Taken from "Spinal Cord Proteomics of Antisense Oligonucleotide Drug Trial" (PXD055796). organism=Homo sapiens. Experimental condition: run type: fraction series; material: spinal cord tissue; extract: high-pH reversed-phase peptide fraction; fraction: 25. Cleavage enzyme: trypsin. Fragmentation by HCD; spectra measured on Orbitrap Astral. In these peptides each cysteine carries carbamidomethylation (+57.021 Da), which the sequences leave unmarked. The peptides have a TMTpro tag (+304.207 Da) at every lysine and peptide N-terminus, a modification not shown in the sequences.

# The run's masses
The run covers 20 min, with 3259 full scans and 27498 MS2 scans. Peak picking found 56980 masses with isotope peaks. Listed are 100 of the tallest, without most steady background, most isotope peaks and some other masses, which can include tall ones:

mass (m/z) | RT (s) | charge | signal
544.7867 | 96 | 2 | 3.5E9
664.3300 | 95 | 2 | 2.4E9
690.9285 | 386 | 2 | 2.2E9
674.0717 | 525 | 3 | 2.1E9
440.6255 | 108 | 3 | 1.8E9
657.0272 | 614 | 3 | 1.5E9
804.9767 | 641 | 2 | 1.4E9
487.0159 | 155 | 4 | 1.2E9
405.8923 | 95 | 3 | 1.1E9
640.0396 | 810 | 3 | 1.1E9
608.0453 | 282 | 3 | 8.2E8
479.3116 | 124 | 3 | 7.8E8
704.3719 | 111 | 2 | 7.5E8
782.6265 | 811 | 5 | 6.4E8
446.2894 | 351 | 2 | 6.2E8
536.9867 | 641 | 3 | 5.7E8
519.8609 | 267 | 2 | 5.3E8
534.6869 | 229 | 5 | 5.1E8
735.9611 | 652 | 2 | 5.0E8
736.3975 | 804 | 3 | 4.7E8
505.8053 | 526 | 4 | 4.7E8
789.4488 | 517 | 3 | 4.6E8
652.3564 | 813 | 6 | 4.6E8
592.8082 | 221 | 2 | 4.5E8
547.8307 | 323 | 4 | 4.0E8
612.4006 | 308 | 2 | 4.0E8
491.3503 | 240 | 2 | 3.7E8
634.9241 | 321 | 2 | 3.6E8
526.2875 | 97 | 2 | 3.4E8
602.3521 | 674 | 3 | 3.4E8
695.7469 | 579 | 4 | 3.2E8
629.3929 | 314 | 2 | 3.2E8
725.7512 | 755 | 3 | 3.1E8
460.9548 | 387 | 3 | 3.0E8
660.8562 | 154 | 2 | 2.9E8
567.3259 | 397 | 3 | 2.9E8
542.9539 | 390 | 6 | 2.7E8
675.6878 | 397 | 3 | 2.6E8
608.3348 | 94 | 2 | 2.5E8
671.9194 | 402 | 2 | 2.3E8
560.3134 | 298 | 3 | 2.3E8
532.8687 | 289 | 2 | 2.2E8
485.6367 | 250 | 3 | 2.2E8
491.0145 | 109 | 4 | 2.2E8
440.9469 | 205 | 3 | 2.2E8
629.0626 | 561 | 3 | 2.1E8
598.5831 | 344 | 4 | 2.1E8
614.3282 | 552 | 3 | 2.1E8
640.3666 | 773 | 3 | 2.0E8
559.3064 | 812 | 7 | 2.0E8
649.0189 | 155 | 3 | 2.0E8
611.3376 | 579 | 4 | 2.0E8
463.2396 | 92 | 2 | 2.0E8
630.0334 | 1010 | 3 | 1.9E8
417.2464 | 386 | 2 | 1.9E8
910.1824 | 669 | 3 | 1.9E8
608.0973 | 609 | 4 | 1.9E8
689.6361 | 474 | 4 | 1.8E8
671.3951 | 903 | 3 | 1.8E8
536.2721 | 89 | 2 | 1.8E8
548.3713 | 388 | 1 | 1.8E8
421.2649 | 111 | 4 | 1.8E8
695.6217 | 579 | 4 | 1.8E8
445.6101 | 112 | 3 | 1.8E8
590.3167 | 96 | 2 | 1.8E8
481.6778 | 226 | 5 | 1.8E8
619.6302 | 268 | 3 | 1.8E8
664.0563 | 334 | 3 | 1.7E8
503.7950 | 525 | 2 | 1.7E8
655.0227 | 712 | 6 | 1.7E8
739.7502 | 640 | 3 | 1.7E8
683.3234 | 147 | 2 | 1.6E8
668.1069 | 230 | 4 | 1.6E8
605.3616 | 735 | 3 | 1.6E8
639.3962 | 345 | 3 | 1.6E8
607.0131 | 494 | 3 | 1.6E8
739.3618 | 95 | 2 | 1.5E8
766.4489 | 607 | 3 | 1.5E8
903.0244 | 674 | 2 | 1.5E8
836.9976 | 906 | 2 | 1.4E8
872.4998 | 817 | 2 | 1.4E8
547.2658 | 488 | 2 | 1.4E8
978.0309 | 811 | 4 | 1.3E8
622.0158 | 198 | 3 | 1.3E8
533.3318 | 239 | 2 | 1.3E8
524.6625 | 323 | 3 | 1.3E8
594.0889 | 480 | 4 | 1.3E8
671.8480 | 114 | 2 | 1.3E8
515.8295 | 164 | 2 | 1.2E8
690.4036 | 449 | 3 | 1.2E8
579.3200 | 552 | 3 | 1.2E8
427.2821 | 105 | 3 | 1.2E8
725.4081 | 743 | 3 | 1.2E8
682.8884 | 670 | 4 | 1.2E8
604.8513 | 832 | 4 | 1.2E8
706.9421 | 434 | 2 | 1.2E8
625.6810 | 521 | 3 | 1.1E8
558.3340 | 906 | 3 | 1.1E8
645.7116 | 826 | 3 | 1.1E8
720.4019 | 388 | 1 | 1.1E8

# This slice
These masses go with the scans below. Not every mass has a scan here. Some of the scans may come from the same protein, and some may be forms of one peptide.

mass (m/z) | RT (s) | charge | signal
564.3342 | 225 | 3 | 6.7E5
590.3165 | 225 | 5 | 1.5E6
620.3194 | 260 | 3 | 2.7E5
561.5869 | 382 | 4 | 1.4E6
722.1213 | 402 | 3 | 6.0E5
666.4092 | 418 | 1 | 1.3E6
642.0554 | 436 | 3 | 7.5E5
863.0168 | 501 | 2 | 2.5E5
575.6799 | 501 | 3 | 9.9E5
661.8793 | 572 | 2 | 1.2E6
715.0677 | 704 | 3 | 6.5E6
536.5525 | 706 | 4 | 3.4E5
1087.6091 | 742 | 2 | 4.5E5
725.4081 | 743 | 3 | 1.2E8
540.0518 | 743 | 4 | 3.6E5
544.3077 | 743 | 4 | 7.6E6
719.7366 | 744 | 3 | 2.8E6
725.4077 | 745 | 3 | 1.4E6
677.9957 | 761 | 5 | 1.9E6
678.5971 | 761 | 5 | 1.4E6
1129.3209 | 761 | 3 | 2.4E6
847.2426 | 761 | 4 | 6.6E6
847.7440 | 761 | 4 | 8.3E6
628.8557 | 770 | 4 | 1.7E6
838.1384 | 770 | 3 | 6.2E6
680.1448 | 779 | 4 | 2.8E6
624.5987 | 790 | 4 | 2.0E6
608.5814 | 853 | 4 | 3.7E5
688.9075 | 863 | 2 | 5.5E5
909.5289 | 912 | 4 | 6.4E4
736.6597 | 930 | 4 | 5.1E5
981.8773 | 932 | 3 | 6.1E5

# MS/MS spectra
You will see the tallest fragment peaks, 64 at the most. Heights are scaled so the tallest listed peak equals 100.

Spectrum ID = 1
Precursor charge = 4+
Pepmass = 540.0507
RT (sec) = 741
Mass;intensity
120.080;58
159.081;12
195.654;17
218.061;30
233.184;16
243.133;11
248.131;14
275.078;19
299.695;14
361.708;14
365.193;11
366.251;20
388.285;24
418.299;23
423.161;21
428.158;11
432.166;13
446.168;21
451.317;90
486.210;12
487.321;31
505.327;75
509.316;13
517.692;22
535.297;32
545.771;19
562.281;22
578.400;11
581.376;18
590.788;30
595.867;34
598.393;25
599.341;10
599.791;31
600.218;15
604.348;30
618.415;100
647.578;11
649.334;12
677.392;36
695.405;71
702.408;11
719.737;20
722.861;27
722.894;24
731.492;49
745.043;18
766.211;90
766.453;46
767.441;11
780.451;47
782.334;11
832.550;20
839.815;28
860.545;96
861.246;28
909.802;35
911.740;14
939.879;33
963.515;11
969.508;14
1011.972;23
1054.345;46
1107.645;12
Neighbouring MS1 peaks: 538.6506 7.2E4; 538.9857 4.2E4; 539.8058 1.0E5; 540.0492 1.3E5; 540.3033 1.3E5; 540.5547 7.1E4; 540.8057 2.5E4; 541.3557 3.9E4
Match: LSLLEVGCGTGAN[Ammonia-loss]FK
Confidence: 75%
Other possibilities: -
Peak assignments: y1 (451.32), y2 (598.39), y2++ (299.70), y3 (695.41), y4 (766.45), y9++ (599.79), y10++ (649.33), b1 (418.30), b2 (505.33), b3 (618.42), b4 (731.49), b5 (860.55), y3-H2O (677.39), y7-H2O (963.52), y8-H2O++ (562.28), y9-H2O++ (590.79), b2-H2O (487.32), a5 (832.55), precursor+++ (719.74), internal-GC (218.06), internal-LE (243.13), internal-EVGC (446.17), imm(F) (120.08)

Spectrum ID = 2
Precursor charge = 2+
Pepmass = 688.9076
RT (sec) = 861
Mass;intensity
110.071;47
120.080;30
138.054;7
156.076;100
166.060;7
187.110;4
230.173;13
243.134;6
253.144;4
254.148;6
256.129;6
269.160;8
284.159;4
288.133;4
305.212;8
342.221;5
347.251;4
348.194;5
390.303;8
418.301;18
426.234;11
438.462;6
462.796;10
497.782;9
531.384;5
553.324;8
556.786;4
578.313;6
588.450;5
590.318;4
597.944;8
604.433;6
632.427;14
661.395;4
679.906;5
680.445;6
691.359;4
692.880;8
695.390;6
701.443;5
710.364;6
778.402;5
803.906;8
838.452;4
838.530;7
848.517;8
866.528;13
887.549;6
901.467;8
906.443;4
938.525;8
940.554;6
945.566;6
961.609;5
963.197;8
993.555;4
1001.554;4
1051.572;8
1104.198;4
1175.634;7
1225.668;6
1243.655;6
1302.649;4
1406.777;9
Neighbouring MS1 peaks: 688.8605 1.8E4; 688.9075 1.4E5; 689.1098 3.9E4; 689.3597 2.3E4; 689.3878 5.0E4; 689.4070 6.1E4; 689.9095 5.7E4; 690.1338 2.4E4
Match: LITSFLELH
Confidence: 99%
Other possibilities: -
Peak assignments: y1 (156.08), y2 (269.16), b1 (418.30), b2 (531.38), b3 (632.43), b5 (866.53), b4-H2O (701.44), b5-H2O (848.52), b6-H2O (961.61), a1 (390.30), a3 (604.43), a5 (838.53), precursor-H2O++ (679.91), internal-LE (243.13), imm(H) (110.07), imm(F) (120.08), tag ion (305.21)

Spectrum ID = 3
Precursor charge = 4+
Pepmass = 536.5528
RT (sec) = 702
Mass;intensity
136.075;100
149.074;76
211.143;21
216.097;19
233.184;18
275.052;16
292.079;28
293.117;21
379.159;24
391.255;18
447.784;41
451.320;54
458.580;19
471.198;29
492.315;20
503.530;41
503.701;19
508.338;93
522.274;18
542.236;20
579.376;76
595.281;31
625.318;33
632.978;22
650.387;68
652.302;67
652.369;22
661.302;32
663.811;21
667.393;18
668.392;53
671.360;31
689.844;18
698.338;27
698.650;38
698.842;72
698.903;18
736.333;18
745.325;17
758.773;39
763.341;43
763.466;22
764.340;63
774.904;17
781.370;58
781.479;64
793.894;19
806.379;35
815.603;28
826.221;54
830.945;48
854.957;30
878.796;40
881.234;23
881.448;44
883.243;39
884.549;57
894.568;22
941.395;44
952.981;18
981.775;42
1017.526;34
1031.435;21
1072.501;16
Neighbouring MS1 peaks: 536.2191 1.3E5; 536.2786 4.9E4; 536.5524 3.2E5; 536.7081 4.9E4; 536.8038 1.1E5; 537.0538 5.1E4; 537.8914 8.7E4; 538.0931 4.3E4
Match: YISLIYTNYEAGK
Confidence: 99%
Other possibilities: -
Peak assignments: y1 (451.32), y2 (508.34), y3 (579.38), y8++ (625.32), b3 (668.39), b4 (781.48), b5 (894.57), b3-H2O (650.39), b4-H2O (763.47), internal-YTN (379.16), imm(Y) (136.08)

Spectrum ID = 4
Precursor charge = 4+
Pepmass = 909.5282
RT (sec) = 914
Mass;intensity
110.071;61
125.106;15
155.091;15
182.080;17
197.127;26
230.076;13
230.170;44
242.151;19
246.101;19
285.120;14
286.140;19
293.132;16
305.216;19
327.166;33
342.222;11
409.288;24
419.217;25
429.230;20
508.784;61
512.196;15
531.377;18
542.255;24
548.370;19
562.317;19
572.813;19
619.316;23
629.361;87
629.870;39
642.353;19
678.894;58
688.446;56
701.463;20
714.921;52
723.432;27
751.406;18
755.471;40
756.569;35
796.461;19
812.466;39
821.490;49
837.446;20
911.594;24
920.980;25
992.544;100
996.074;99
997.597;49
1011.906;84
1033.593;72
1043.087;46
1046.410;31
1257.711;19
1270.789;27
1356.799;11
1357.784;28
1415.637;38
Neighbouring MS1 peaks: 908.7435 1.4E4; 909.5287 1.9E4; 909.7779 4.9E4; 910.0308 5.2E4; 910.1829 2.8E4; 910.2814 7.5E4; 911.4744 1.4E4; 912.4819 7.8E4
Match: EREPSLQLVLTALDGGTPALSASLPIHIK
Confidence: 90%
Other possibilities: -
Peak assignments: y3 (701.46), y5 (911.59), y17++ (997.60), b6++ (508.78), b7++ (572.81), b8 (1257.71), b8++ (629.36), b9 (1356.80), b9++ (678.89), b12++ (821.49), b16++ (992.54), b17++ (1043.09), y24-H2O++ (1357.78), b12-H2O++ (812.47), internal-DGG (230.08), internal-LDG (286.14), internal-GTPA (327.17), imm(H) (110.07), tag ion (305.22)

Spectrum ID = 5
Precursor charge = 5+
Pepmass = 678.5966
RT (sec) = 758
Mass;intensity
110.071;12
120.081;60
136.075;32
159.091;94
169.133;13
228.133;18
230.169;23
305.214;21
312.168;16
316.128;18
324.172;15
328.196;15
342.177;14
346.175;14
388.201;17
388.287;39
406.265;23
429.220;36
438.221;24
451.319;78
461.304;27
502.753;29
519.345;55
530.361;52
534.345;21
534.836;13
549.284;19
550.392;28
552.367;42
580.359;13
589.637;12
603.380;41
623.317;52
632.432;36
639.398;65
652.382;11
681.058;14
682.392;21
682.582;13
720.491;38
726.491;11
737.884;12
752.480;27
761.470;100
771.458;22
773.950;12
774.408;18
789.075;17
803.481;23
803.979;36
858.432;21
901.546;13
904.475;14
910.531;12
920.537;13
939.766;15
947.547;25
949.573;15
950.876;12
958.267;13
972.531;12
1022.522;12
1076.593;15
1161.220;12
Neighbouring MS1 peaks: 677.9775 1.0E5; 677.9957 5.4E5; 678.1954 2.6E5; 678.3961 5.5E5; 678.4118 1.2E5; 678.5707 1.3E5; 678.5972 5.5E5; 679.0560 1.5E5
Match: TILEWEPKPVNQVYTVQISTK selected as M+3
Confidence: 98%
Other possibilities: -
Peak assignments: y1 (451.32), y2 (552.37), y3 (639.40), y4 (752.48), b1 (406.27), b2 (519.35), b3 (632.43), b4 (761.47), b5 (947.55), b6 (1076.59), b8++ (803.48), b10++ (901.55), internal-VNQ (342.18), imm(Y) (136.08), imm(W) (159.09), tag ion (305.21), b8++ 13C (803.98)

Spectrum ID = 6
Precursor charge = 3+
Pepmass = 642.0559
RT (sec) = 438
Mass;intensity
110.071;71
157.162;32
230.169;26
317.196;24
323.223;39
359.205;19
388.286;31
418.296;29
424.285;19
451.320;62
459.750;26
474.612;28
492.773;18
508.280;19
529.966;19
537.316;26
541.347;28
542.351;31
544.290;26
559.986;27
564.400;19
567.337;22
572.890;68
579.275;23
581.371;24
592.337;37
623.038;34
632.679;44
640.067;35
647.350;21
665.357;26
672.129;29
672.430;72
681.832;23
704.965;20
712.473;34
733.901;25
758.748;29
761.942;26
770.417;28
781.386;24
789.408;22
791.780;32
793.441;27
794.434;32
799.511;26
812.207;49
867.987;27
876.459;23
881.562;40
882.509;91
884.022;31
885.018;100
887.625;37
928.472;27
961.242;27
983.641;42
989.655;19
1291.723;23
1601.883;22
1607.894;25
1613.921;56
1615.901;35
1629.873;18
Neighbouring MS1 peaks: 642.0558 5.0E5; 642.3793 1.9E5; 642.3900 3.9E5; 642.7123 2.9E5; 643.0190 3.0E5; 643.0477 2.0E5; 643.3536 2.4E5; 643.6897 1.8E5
Match: LSCDTRPLILK
Confidence: 90%
Other possibilities: -
Peak assignments: y1 (451.32), y2 (564.40), y5 (887.63), y7++ (572.89), b1 (418.30), b3 (665.36), b3-H2O (647.35)

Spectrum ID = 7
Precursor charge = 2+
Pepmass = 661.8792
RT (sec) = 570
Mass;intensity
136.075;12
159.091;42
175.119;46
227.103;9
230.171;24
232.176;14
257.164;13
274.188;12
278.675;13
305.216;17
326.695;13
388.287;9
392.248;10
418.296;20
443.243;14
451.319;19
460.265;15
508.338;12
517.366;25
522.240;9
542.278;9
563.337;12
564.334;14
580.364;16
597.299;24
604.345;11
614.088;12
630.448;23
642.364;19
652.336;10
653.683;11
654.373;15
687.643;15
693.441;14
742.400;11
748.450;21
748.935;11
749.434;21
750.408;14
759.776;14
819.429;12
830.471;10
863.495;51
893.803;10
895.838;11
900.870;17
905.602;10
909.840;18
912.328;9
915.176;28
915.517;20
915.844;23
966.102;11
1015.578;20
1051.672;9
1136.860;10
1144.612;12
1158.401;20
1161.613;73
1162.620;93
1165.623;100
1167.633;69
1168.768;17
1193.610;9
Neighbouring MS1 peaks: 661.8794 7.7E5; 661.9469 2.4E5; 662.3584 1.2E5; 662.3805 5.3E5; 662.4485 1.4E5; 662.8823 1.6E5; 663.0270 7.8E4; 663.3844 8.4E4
Match: STAWLWVR
Confidence: 99%
Other possibilities: -
Peak assignments: y1 (175.12), y2 (274.19), y3 (460.27), y6 (830.47), b1 (392.25), b3 (564.33), b4 (750.41), b5 (863.50), y2-NH3 (257.16), y3-NH3 (443.24), y5-NH3 (742.40), imm(W) (159.09), tag ion (305.22)

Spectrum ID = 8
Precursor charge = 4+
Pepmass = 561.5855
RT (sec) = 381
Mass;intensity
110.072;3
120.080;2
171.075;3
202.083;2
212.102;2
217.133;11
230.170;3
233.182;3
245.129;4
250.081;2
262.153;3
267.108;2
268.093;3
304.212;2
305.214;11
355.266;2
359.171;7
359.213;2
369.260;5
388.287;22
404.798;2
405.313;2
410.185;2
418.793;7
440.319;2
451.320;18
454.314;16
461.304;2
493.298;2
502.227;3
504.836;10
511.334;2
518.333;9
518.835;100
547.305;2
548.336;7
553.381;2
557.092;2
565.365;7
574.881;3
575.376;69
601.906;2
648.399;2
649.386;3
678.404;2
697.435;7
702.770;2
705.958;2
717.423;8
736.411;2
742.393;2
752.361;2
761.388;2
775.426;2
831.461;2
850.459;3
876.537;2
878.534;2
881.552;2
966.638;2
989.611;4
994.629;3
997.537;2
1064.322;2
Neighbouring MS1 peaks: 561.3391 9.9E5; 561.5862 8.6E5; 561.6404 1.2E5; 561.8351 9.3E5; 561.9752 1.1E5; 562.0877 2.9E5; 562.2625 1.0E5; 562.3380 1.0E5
Match: KVAEIPFNSTN[Ammonia-loss]K
Confidence: 40%
Other possibilities: KVAEIPFN[Ammonia-loss]STNK 25%
Peak assignments for the first candidate: y1 (451.32), y2 (548.34), y3 (649.39), y4 (736.41), y5 (850.46), y6 (997.54), b1++ (369.26), b2++ (418.79), b3++ (454.31), b4++ (518.84), b5++ (575.38), b7++ (697.44), internal-NS (202.08), internal-PF-CO (217.13), internal-PF (245.13), internal-PFN (359.17), imm(F) (120.08), tag ion (305.21)

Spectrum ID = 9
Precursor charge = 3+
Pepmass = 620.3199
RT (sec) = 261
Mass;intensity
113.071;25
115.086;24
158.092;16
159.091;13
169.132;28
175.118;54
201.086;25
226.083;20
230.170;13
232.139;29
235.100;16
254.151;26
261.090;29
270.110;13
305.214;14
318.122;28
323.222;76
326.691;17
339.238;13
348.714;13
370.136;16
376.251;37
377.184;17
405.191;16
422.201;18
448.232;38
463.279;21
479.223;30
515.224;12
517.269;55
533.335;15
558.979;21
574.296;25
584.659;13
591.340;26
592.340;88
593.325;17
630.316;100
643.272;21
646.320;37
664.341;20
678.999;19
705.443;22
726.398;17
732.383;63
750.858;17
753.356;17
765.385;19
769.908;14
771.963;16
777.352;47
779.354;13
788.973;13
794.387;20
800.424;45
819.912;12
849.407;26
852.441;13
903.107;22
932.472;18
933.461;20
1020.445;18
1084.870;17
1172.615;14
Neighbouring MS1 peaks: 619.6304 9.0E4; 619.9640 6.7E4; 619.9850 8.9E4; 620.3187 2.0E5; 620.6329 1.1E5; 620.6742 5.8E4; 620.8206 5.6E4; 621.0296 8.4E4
Match: not identified

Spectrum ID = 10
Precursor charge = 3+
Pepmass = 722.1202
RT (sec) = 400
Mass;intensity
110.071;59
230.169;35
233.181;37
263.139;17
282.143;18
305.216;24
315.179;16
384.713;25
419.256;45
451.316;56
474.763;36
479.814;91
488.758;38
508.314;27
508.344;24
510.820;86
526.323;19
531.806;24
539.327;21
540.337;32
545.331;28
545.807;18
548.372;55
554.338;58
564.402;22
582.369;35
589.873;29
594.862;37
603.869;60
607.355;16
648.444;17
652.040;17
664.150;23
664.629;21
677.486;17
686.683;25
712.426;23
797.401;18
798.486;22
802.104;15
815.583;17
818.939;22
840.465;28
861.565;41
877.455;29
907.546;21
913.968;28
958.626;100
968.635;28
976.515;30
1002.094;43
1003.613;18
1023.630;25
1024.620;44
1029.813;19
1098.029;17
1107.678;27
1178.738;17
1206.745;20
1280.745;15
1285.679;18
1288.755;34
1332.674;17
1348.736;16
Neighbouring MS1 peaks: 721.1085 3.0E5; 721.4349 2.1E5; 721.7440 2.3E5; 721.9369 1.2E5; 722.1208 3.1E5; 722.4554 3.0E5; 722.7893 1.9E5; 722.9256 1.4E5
Match: KGPESVPPSLLK
Confidence: 99%
Other possibilities: -
Peak assignments: y1 (451.32), y2 (564.40), y3 (677.49), y5 (861.57), y6 (958.63), y6++ (479.81), b4++ (510.82), b5 (1107.68), b5++ (554.34), b6 (1206.75), b6++ (603.87), b4-NH3 (1003.61), b5-H2O++ (545.33), b6-H2O++ (594.86), a6 (1178.74), internal-PPS (282.14), internal-PPSLL (508.31), tag ion (305.22)

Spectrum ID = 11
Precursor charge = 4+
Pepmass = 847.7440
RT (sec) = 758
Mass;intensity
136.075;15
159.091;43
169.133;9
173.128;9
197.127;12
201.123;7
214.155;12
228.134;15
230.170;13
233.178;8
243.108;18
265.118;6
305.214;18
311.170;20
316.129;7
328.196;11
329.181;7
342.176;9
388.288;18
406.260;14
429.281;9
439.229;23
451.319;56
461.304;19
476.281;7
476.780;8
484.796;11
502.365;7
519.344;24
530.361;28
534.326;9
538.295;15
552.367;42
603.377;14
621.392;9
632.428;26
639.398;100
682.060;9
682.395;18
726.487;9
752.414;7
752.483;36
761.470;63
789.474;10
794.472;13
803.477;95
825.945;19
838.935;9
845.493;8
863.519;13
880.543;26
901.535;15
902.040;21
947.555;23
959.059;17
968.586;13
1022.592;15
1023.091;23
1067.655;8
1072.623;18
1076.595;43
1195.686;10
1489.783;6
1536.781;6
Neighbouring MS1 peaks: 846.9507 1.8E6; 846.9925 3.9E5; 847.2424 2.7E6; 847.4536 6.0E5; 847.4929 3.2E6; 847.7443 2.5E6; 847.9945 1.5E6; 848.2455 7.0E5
Match: TILEWEPKPVNQVYTVQISTK selected as M+2
Confidence: 95%
Other possibilities: -
Peak assignments: y1 (451.32), y2 (552.37), y3 (639.40), y4 (752.48), y5 (880.54), b1 (406.26), b2 (519.34), b3 (632.43), b4 (761.47), b5 (947.56), b6 (1076.60), b8++ (803.48), b10++ (901.54), b12++ (1022.59), y3-H2O (621.39), y5-NH3 (863.52), b8-H2O++ (794.47), internal-PV-CO (169.13), internal-TV-CO (173.13), internal-PV (197.13), internal-TV (201.12), internal-QV (228.13), internal-NQ (243.11), internal-YT (265.12), internal-PVN (311.17), internal-EW (316.13), internal-TVQ (329.18), internal-VNQ (342.18), internal-PVNQ (439.23), internal-PK-CO (502.37), internal-PK (530.36), internal-PVNQV (538.30), internal-PKPV (726.49), internal-PKPVNQ (968.59), imm(Y) (136.08), imm(W) (159.09), tag ion (305.21), b10++ 13C (902.04), b12++ 13C (1023.09)

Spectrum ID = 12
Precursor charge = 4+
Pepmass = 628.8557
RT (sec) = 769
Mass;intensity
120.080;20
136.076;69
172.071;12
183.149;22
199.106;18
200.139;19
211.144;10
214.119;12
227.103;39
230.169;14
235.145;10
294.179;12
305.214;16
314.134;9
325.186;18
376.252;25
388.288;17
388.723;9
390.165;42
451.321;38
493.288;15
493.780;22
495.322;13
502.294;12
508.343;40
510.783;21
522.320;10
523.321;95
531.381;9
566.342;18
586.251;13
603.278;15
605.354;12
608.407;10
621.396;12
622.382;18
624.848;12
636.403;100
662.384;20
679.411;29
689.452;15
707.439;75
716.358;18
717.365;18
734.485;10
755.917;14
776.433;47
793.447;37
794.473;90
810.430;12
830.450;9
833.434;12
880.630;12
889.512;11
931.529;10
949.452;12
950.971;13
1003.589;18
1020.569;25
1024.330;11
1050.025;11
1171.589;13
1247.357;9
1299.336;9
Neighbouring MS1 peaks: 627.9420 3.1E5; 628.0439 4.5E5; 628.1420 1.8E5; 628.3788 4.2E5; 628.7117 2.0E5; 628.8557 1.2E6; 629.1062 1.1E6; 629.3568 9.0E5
Match: AFLASPEYVNLPINGNGK
Confidence: 99%
Other possibilities: -
Peak assignments: y1 (451.32), y2 (508.34), y3 (622.38), y4 (679.41), y5 (793.45), y7 (1003.59), y7++ (502.29), b1 (376.25), b2 (523.32), b3 (636.40), b4 (707.44), b5 (794.47), b7 (1020.57), y3-NH3 (605.35), y4-NH3 (662.38), y5-NH3 (776.43), y6-NH3 (889.51), y7-NH3++ (493.78), a2 (495.32), a3 (608.41), internal-NG (172.07), internal-LP-CO (183.15), internal-PE-CO (199.11), internal-LP (211.14), internal-VN (214.12), internal-PE (227.10), internal-SPE (314.13), internal-NLP (325.19), internal-PEY (390.17), internal-PEYVN (603.28), internal-PEYVNL (716.36), imm(F) (120.08), imm(Y) (136.08), tag ion (305.21)

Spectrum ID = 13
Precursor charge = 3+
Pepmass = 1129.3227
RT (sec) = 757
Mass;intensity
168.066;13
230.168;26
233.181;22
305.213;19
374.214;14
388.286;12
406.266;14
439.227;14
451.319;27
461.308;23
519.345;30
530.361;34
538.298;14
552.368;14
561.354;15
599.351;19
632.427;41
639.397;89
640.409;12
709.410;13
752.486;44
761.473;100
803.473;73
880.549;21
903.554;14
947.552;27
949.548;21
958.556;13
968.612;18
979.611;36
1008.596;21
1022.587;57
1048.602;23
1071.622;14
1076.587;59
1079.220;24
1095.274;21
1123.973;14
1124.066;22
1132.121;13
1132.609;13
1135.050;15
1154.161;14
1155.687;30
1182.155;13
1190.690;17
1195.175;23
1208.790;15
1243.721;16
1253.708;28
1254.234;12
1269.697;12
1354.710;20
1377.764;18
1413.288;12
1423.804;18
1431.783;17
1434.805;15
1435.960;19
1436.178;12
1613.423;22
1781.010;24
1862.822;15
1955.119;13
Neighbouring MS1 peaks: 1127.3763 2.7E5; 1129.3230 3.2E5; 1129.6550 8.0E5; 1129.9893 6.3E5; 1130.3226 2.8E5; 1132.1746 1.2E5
Match: TILEWEPKPVNQVYTVQISTK
Confidence: 99%
Other possibilities: -
Peak assignments: y1 (451.32), y2 (552.37), y3 (639.40), y4 (752.49), y5 (880.55), y6 (979.61), y8 (1243.72), y13 (1781.01), y15++ (1155.69), y18++ (1377.76), b1 (406.27), b2 (519.35), b3 (632.43), b4 (761.47), b5 (947.55), b6 (1076.59), b8++ (803.47), b11++ (958.56), b12++ (1022.59), b16++ (1253.71), b11-H2O++ (949.55), b15-H2O++ (1195.18), a6 (1048.60), internal-PVNQ (439.23), internal-PK (530.36), internal-PVNQV (538.30), tag ion (305.21)

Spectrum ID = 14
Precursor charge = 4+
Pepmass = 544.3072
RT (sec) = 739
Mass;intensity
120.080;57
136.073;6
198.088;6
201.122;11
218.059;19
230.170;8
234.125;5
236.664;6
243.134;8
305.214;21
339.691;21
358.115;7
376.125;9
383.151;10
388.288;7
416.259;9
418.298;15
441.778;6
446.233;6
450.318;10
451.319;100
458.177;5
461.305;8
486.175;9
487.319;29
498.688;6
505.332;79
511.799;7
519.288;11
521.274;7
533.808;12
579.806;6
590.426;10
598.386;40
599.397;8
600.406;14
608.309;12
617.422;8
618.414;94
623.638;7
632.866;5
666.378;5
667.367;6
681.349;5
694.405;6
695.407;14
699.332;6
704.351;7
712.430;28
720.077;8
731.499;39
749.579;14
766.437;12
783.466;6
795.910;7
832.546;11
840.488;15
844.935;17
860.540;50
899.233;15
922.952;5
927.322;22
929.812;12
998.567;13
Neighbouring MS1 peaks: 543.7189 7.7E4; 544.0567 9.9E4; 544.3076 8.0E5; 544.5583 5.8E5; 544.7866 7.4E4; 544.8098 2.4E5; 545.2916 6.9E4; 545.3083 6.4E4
Match: LSLLEVGCGTGANFK
Confidence: 99%
Other possibilities: -
Peak assignments: y1 (451.32), y2 (598.39), y3 (712.43), y4 (783.47), y5 (840.49), y7 (998.57), y9++ (608.31), b1 (418.30), b2 (505.33), b3 (618.41), b4 (731.50), b5 (860.54), y3-NH3 (695.41), y4-NH3 (766.44), b2-H2O (487.32), b3-H2O (600.41), a3 (590.43), a5 (832.55), internal-SL (201.12), internal-GC (218.06), internal-LE (243.13), internal-GCGT (376.13), imm(F) (120.08), tag ion (305.21)

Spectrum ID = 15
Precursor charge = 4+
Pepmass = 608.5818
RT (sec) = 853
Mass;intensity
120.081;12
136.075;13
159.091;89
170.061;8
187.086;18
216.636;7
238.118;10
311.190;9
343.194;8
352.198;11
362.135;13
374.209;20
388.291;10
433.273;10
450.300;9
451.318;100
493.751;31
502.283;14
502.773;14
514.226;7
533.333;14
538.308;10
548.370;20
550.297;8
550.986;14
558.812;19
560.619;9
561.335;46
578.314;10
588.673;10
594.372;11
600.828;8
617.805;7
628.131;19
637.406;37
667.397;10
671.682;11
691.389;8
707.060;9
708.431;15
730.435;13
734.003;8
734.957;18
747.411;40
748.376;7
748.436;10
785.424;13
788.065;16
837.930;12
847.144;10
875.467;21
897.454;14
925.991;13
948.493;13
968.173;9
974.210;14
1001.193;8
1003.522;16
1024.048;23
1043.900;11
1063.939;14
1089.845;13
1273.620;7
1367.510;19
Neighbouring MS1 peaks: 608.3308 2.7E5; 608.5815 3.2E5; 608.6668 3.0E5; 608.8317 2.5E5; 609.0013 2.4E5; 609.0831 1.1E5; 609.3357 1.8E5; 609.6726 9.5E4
Match: QQWQQLYDTLNAWK selected as M+1
Confidence: 99%
Other possibilities: -
Peak assignments: y1 (451.32), y2 (637.41), y3 (708.43), b1 (433.27), b2 (561.34), b3 (747.41), b4 (875.47), b5 (1003.52), a2 (533.33), imm(Y) (136.08), imm(W) (159.09)

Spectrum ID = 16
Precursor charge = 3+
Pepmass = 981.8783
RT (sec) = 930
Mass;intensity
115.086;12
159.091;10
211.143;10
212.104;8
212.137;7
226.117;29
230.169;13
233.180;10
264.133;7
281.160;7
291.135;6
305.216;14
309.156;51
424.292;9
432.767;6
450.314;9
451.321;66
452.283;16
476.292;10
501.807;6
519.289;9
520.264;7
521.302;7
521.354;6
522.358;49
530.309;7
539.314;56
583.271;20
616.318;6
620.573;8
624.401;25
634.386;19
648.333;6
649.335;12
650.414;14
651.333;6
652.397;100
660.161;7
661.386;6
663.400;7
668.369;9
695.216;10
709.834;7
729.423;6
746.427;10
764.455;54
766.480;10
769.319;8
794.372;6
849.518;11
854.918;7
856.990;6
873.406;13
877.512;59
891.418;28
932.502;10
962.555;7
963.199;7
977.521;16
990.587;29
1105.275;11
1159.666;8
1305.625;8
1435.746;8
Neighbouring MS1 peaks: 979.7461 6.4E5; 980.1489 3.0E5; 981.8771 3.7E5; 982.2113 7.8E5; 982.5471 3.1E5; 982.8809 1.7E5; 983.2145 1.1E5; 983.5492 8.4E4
Match: FSLPQLPPNPLEQDLWNQAK
Confidence: 99%
Other possibilities: -
Peak assignments: y1 (451.32), y2 (522.36), y3 (650.41), y4 (764.46), y9 (1435.75), y14++ (977.52), b1 (452.28), b2 (539.31), b3 (652.40), b5 (877.51), b6 (990.59), b2-H2O (521.30), b3-H2O (634.39), a1 (424.29), a3 (624.40), a5 (849.52), internal-LP (211.14), internal-PN (212.10), internal-PQ (226.12), internal-PPN (309.16), internal-PPNPL (519.29), internal-PLEQD (583.27), internal-PPNPLE (648.33), imm(W) (159.09), tag ion (305.22)

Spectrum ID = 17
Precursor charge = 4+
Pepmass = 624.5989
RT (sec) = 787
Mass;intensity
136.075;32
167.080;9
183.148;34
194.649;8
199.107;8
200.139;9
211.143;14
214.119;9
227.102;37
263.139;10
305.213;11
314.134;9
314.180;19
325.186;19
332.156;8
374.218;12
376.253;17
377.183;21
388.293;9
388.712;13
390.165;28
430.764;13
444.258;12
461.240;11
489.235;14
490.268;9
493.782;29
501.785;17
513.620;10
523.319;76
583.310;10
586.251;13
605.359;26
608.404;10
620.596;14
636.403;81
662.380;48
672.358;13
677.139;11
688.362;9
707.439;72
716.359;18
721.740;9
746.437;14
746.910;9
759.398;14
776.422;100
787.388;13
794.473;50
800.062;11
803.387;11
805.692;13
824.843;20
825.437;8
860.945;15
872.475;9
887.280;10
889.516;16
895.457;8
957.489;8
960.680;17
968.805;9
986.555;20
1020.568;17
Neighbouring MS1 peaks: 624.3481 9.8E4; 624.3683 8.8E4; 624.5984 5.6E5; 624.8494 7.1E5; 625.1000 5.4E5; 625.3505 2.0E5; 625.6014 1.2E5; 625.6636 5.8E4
Compared with scan 12, this peptide measures about 17.03 Da lighter. Recurring here: that scan's b1, b2, b3, b4, b5 and b7. Shifted by that mass, divided by the ion's charge: that scan's y3 to 605.36, y4 to 662.38, y5 to 776.42, y7 to 986.56, y7++ to 493.78.
Match: AFLASPEYVNLPINGN[Ammonia-loss]GK
Confidence: 70%
Other possibilities: -
Peak assignments: y3 (605.36), y4 (662.38), y5 (776.42), y5++ (388.71), y6 (889.52), y7 (986.56), y7++ (493.78), b1 (376.25), b2 (523.32), b3 (636.40), b4 (707.44), b5 (794.47), b7 (1020.57), y5-NH3 (759.40), y6-NH3 (872.48), a3 (608.40), internal-LP-CO (183.15), internal-PE-CO (199.11), internal-LP (211.14), internal-VN (214.12), internal-PE (227.10), internal-YV (263.14), internal-SPE (314.13), internal-NLP (325.19), internal-YVN (377.18), internal-PEY (390.17), internal-PEYV (489.24), internal-YVNL (490.27), internal-PEYVNL (716.36), imm(Y) (136.08), tag ion (305.21)

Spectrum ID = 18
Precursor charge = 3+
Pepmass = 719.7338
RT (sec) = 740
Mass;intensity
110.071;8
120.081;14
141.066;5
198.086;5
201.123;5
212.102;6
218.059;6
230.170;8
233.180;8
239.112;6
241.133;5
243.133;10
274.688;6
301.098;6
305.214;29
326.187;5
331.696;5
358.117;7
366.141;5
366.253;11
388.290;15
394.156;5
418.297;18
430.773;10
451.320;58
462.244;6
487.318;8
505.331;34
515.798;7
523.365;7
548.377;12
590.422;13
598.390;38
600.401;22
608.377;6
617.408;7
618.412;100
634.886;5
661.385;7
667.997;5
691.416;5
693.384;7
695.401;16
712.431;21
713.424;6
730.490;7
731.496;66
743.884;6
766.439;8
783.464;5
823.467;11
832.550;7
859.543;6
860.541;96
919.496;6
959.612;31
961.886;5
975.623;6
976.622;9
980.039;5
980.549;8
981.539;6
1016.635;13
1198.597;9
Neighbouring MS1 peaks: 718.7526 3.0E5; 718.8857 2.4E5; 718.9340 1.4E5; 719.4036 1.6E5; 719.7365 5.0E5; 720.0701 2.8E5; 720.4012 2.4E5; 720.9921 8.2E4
Match: no confident match

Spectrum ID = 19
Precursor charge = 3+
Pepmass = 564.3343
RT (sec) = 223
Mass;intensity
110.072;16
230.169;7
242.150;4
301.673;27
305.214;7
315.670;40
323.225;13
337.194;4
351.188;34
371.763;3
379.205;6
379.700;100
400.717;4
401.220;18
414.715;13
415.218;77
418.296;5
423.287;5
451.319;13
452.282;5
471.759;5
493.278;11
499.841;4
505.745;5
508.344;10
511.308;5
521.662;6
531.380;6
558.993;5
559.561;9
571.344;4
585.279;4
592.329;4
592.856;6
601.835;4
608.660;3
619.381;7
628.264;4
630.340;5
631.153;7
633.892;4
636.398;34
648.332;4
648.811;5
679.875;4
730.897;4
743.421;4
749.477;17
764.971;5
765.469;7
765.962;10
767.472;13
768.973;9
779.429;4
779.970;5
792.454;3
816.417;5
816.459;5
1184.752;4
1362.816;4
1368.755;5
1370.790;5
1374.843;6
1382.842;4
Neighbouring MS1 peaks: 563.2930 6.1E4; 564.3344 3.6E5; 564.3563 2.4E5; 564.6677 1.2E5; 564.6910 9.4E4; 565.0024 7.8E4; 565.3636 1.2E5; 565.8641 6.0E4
Match: MGHAGAIIAGGK
Confidence: 99%
Other possibilities: -
Peak assignments: y1 (451.32), y2 (508.34), y4 (636.40), y5 (749.48), b2 (493.28), b3 (630.34), b3++ (315.67), b4++ (351.19), b5++ (379.70), b6++ (415.22), b7++ (471.76), b10++ (592.33), y4-NH3 (619.38), internal-GAI (242.15), imm(H) (110.07), tag ion (305.21)

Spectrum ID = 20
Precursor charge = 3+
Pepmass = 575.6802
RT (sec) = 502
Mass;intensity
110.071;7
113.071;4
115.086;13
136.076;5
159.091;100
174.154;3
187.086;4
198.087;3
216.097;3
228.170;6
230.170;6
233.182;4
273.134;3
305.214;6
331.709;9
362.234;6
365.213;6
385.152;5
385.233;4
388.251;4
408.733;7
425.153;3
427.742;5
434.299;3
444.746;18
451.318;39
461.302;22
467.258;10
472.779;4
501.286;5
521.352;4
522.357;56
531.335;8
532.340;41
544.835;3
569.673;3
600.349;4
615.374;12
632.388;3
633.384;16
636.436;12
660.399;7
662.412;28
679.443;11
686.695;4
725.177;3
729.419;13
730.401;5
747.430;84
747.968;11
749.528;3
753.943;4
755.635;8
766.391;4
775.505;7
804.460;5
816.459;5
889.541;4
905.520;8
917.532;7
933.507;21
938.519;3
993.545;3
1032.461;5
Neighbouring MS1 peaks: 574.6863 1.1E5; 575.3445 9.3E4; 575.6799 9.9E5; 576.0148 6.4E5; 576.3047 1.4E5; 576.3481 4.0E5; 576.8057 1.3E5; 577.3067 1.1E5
Match: GVATNWLRAK selected as M+1
Confidence: 90%
Other possibilities: -
Peak assignments: y1 (451.32), y2 (522.36), b1 (362.23), b2 (461.30), b3 (532.34), b4 (633.38), b5 (747.43), b6 (933.51), b4-H2O (615.37), b5-H2O (729.42), b5-NH3 (730.40), a6 (905.52), precursor-NH3+++ (569.67), internal-TN-H2O (198.09), internal-TN (216.10), imm(W) (159.09), tag ion (305.21)

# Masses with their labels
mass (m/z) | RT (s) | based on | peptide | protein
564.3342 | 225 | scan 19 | MGHAGAIIAGGK | SUCLG1
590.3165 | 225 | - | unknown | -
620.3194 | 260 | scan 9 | unknown | -
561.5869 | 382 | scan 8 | KVAEIPFNSTN[Ammonia-loss]K (only a guess) | ATP1A3 (or a close relative), if the peptide is right
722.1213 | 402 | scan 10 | KGPESVPPSLLK | FOCAD
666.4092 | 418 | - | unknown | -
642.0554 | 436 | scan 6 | LSCDTRPLILK | FOCAD
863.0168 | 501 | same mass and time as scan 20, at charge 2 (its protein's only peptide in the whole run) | GVATNWLRAK selected as M+1 | POR (rests on one peptide)
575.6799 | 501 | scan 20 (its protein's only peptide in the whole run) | GVATNWLRAK selected as M+1 | POR (rests on one peptide)
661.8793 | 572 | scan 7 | STAWLWVR | FOCAD
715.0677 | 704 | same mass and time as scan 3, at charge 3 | YISLIYTNYEAGK | GSTP1
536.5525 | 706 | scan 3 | YISLIYTNYEAGK | GSTP1
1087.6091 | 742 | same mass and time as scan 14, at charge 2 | LSLLEVGCGTGANFK | TMT1A
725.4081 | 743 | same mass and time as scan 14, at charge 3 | LSLLEVGCGTGANFK | TMT1A
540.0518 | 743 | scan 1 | LSLLEVGCGTGAN[Ammonia-loss]FK (uncertain) | TMT1A, if the peptide is right
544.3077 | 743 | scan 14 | LSLLEVGCGTGANFK | TMT1A
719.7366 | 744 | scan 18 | unknown | -
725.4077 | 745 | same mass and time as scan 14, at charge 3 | LSLLEVGCGTGANFK | TMT1A
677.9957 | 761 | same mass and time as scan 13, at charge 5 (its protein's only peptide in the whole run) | TILEWEPKPVNQVYTVQISTK | F3 (rests on one peptide)
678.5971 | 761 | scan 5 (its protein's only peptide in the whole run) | TILEWEPKPVNQVYTVQISTK selected as M+3 | F3 (rests on one peptide)
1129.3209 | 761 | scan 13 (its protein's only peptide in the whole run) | TILEWEPKPVNQVYTVQISTK | F3 (rests on one peptide)
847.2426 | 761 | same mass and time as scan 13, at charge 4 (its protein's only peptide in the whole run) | TILEWEPKPVNQVYTVQISTK | F3 (rests on one peptide)
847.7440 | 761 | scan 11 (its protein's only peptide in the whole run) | TILEWEPKPVNQVYTVQISTK selected as M+2 | F3 (rests on one peptide)
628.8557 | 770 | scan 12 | AFLASPEYVNLPINGNGK | GSTP1
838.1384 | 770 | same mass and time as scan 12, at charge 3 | AFLASPEYVNLPINGNGK | GSTP1
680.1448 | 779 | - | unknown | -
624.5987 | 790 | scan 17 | AFLASPEYVNLPINGN[Ammonia-loss]GK (uncertain) | GSTP1, if the peptide is right
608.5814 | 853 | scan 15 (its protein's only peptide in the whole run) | QQWQQLYDTLNAWK selected as M+1 | EIF3M (rests on one peptide)
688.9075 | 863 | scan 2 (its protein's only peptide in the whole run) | LITSFLELH | CYBC1 (rests on one peptide)
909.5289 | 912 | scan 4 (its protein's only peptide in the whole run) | EREPSLQLVLTALDGGTPALSASLPIHIK | PCDHGC3 (rests on one peptide)
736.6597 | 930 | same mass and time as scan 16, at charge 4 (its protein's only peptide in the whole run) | FSLPQLPPNPLEQDLWNQAK | BBS1 (rests on one peptide)
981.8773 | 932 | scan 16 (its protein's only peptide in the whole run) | FSLPQLPPNPLEQDLWNQAK | BBS1 (rests on one peptide)

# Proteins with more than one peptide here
- Scans 3 and 12: 2 peptides of Glutathione S-transferase P (GSTP1, P09211). These scans cover residues 104-116 and 192-209 of its 210 residues. Scan 17 may belong here too.
- Scans 6, 7 and 10: 3 peptides of Focadhesin (FOCAD, Q5VW36). These scans cover residues 655-665, 931-938 and 1377-1388 of its 1801 residues.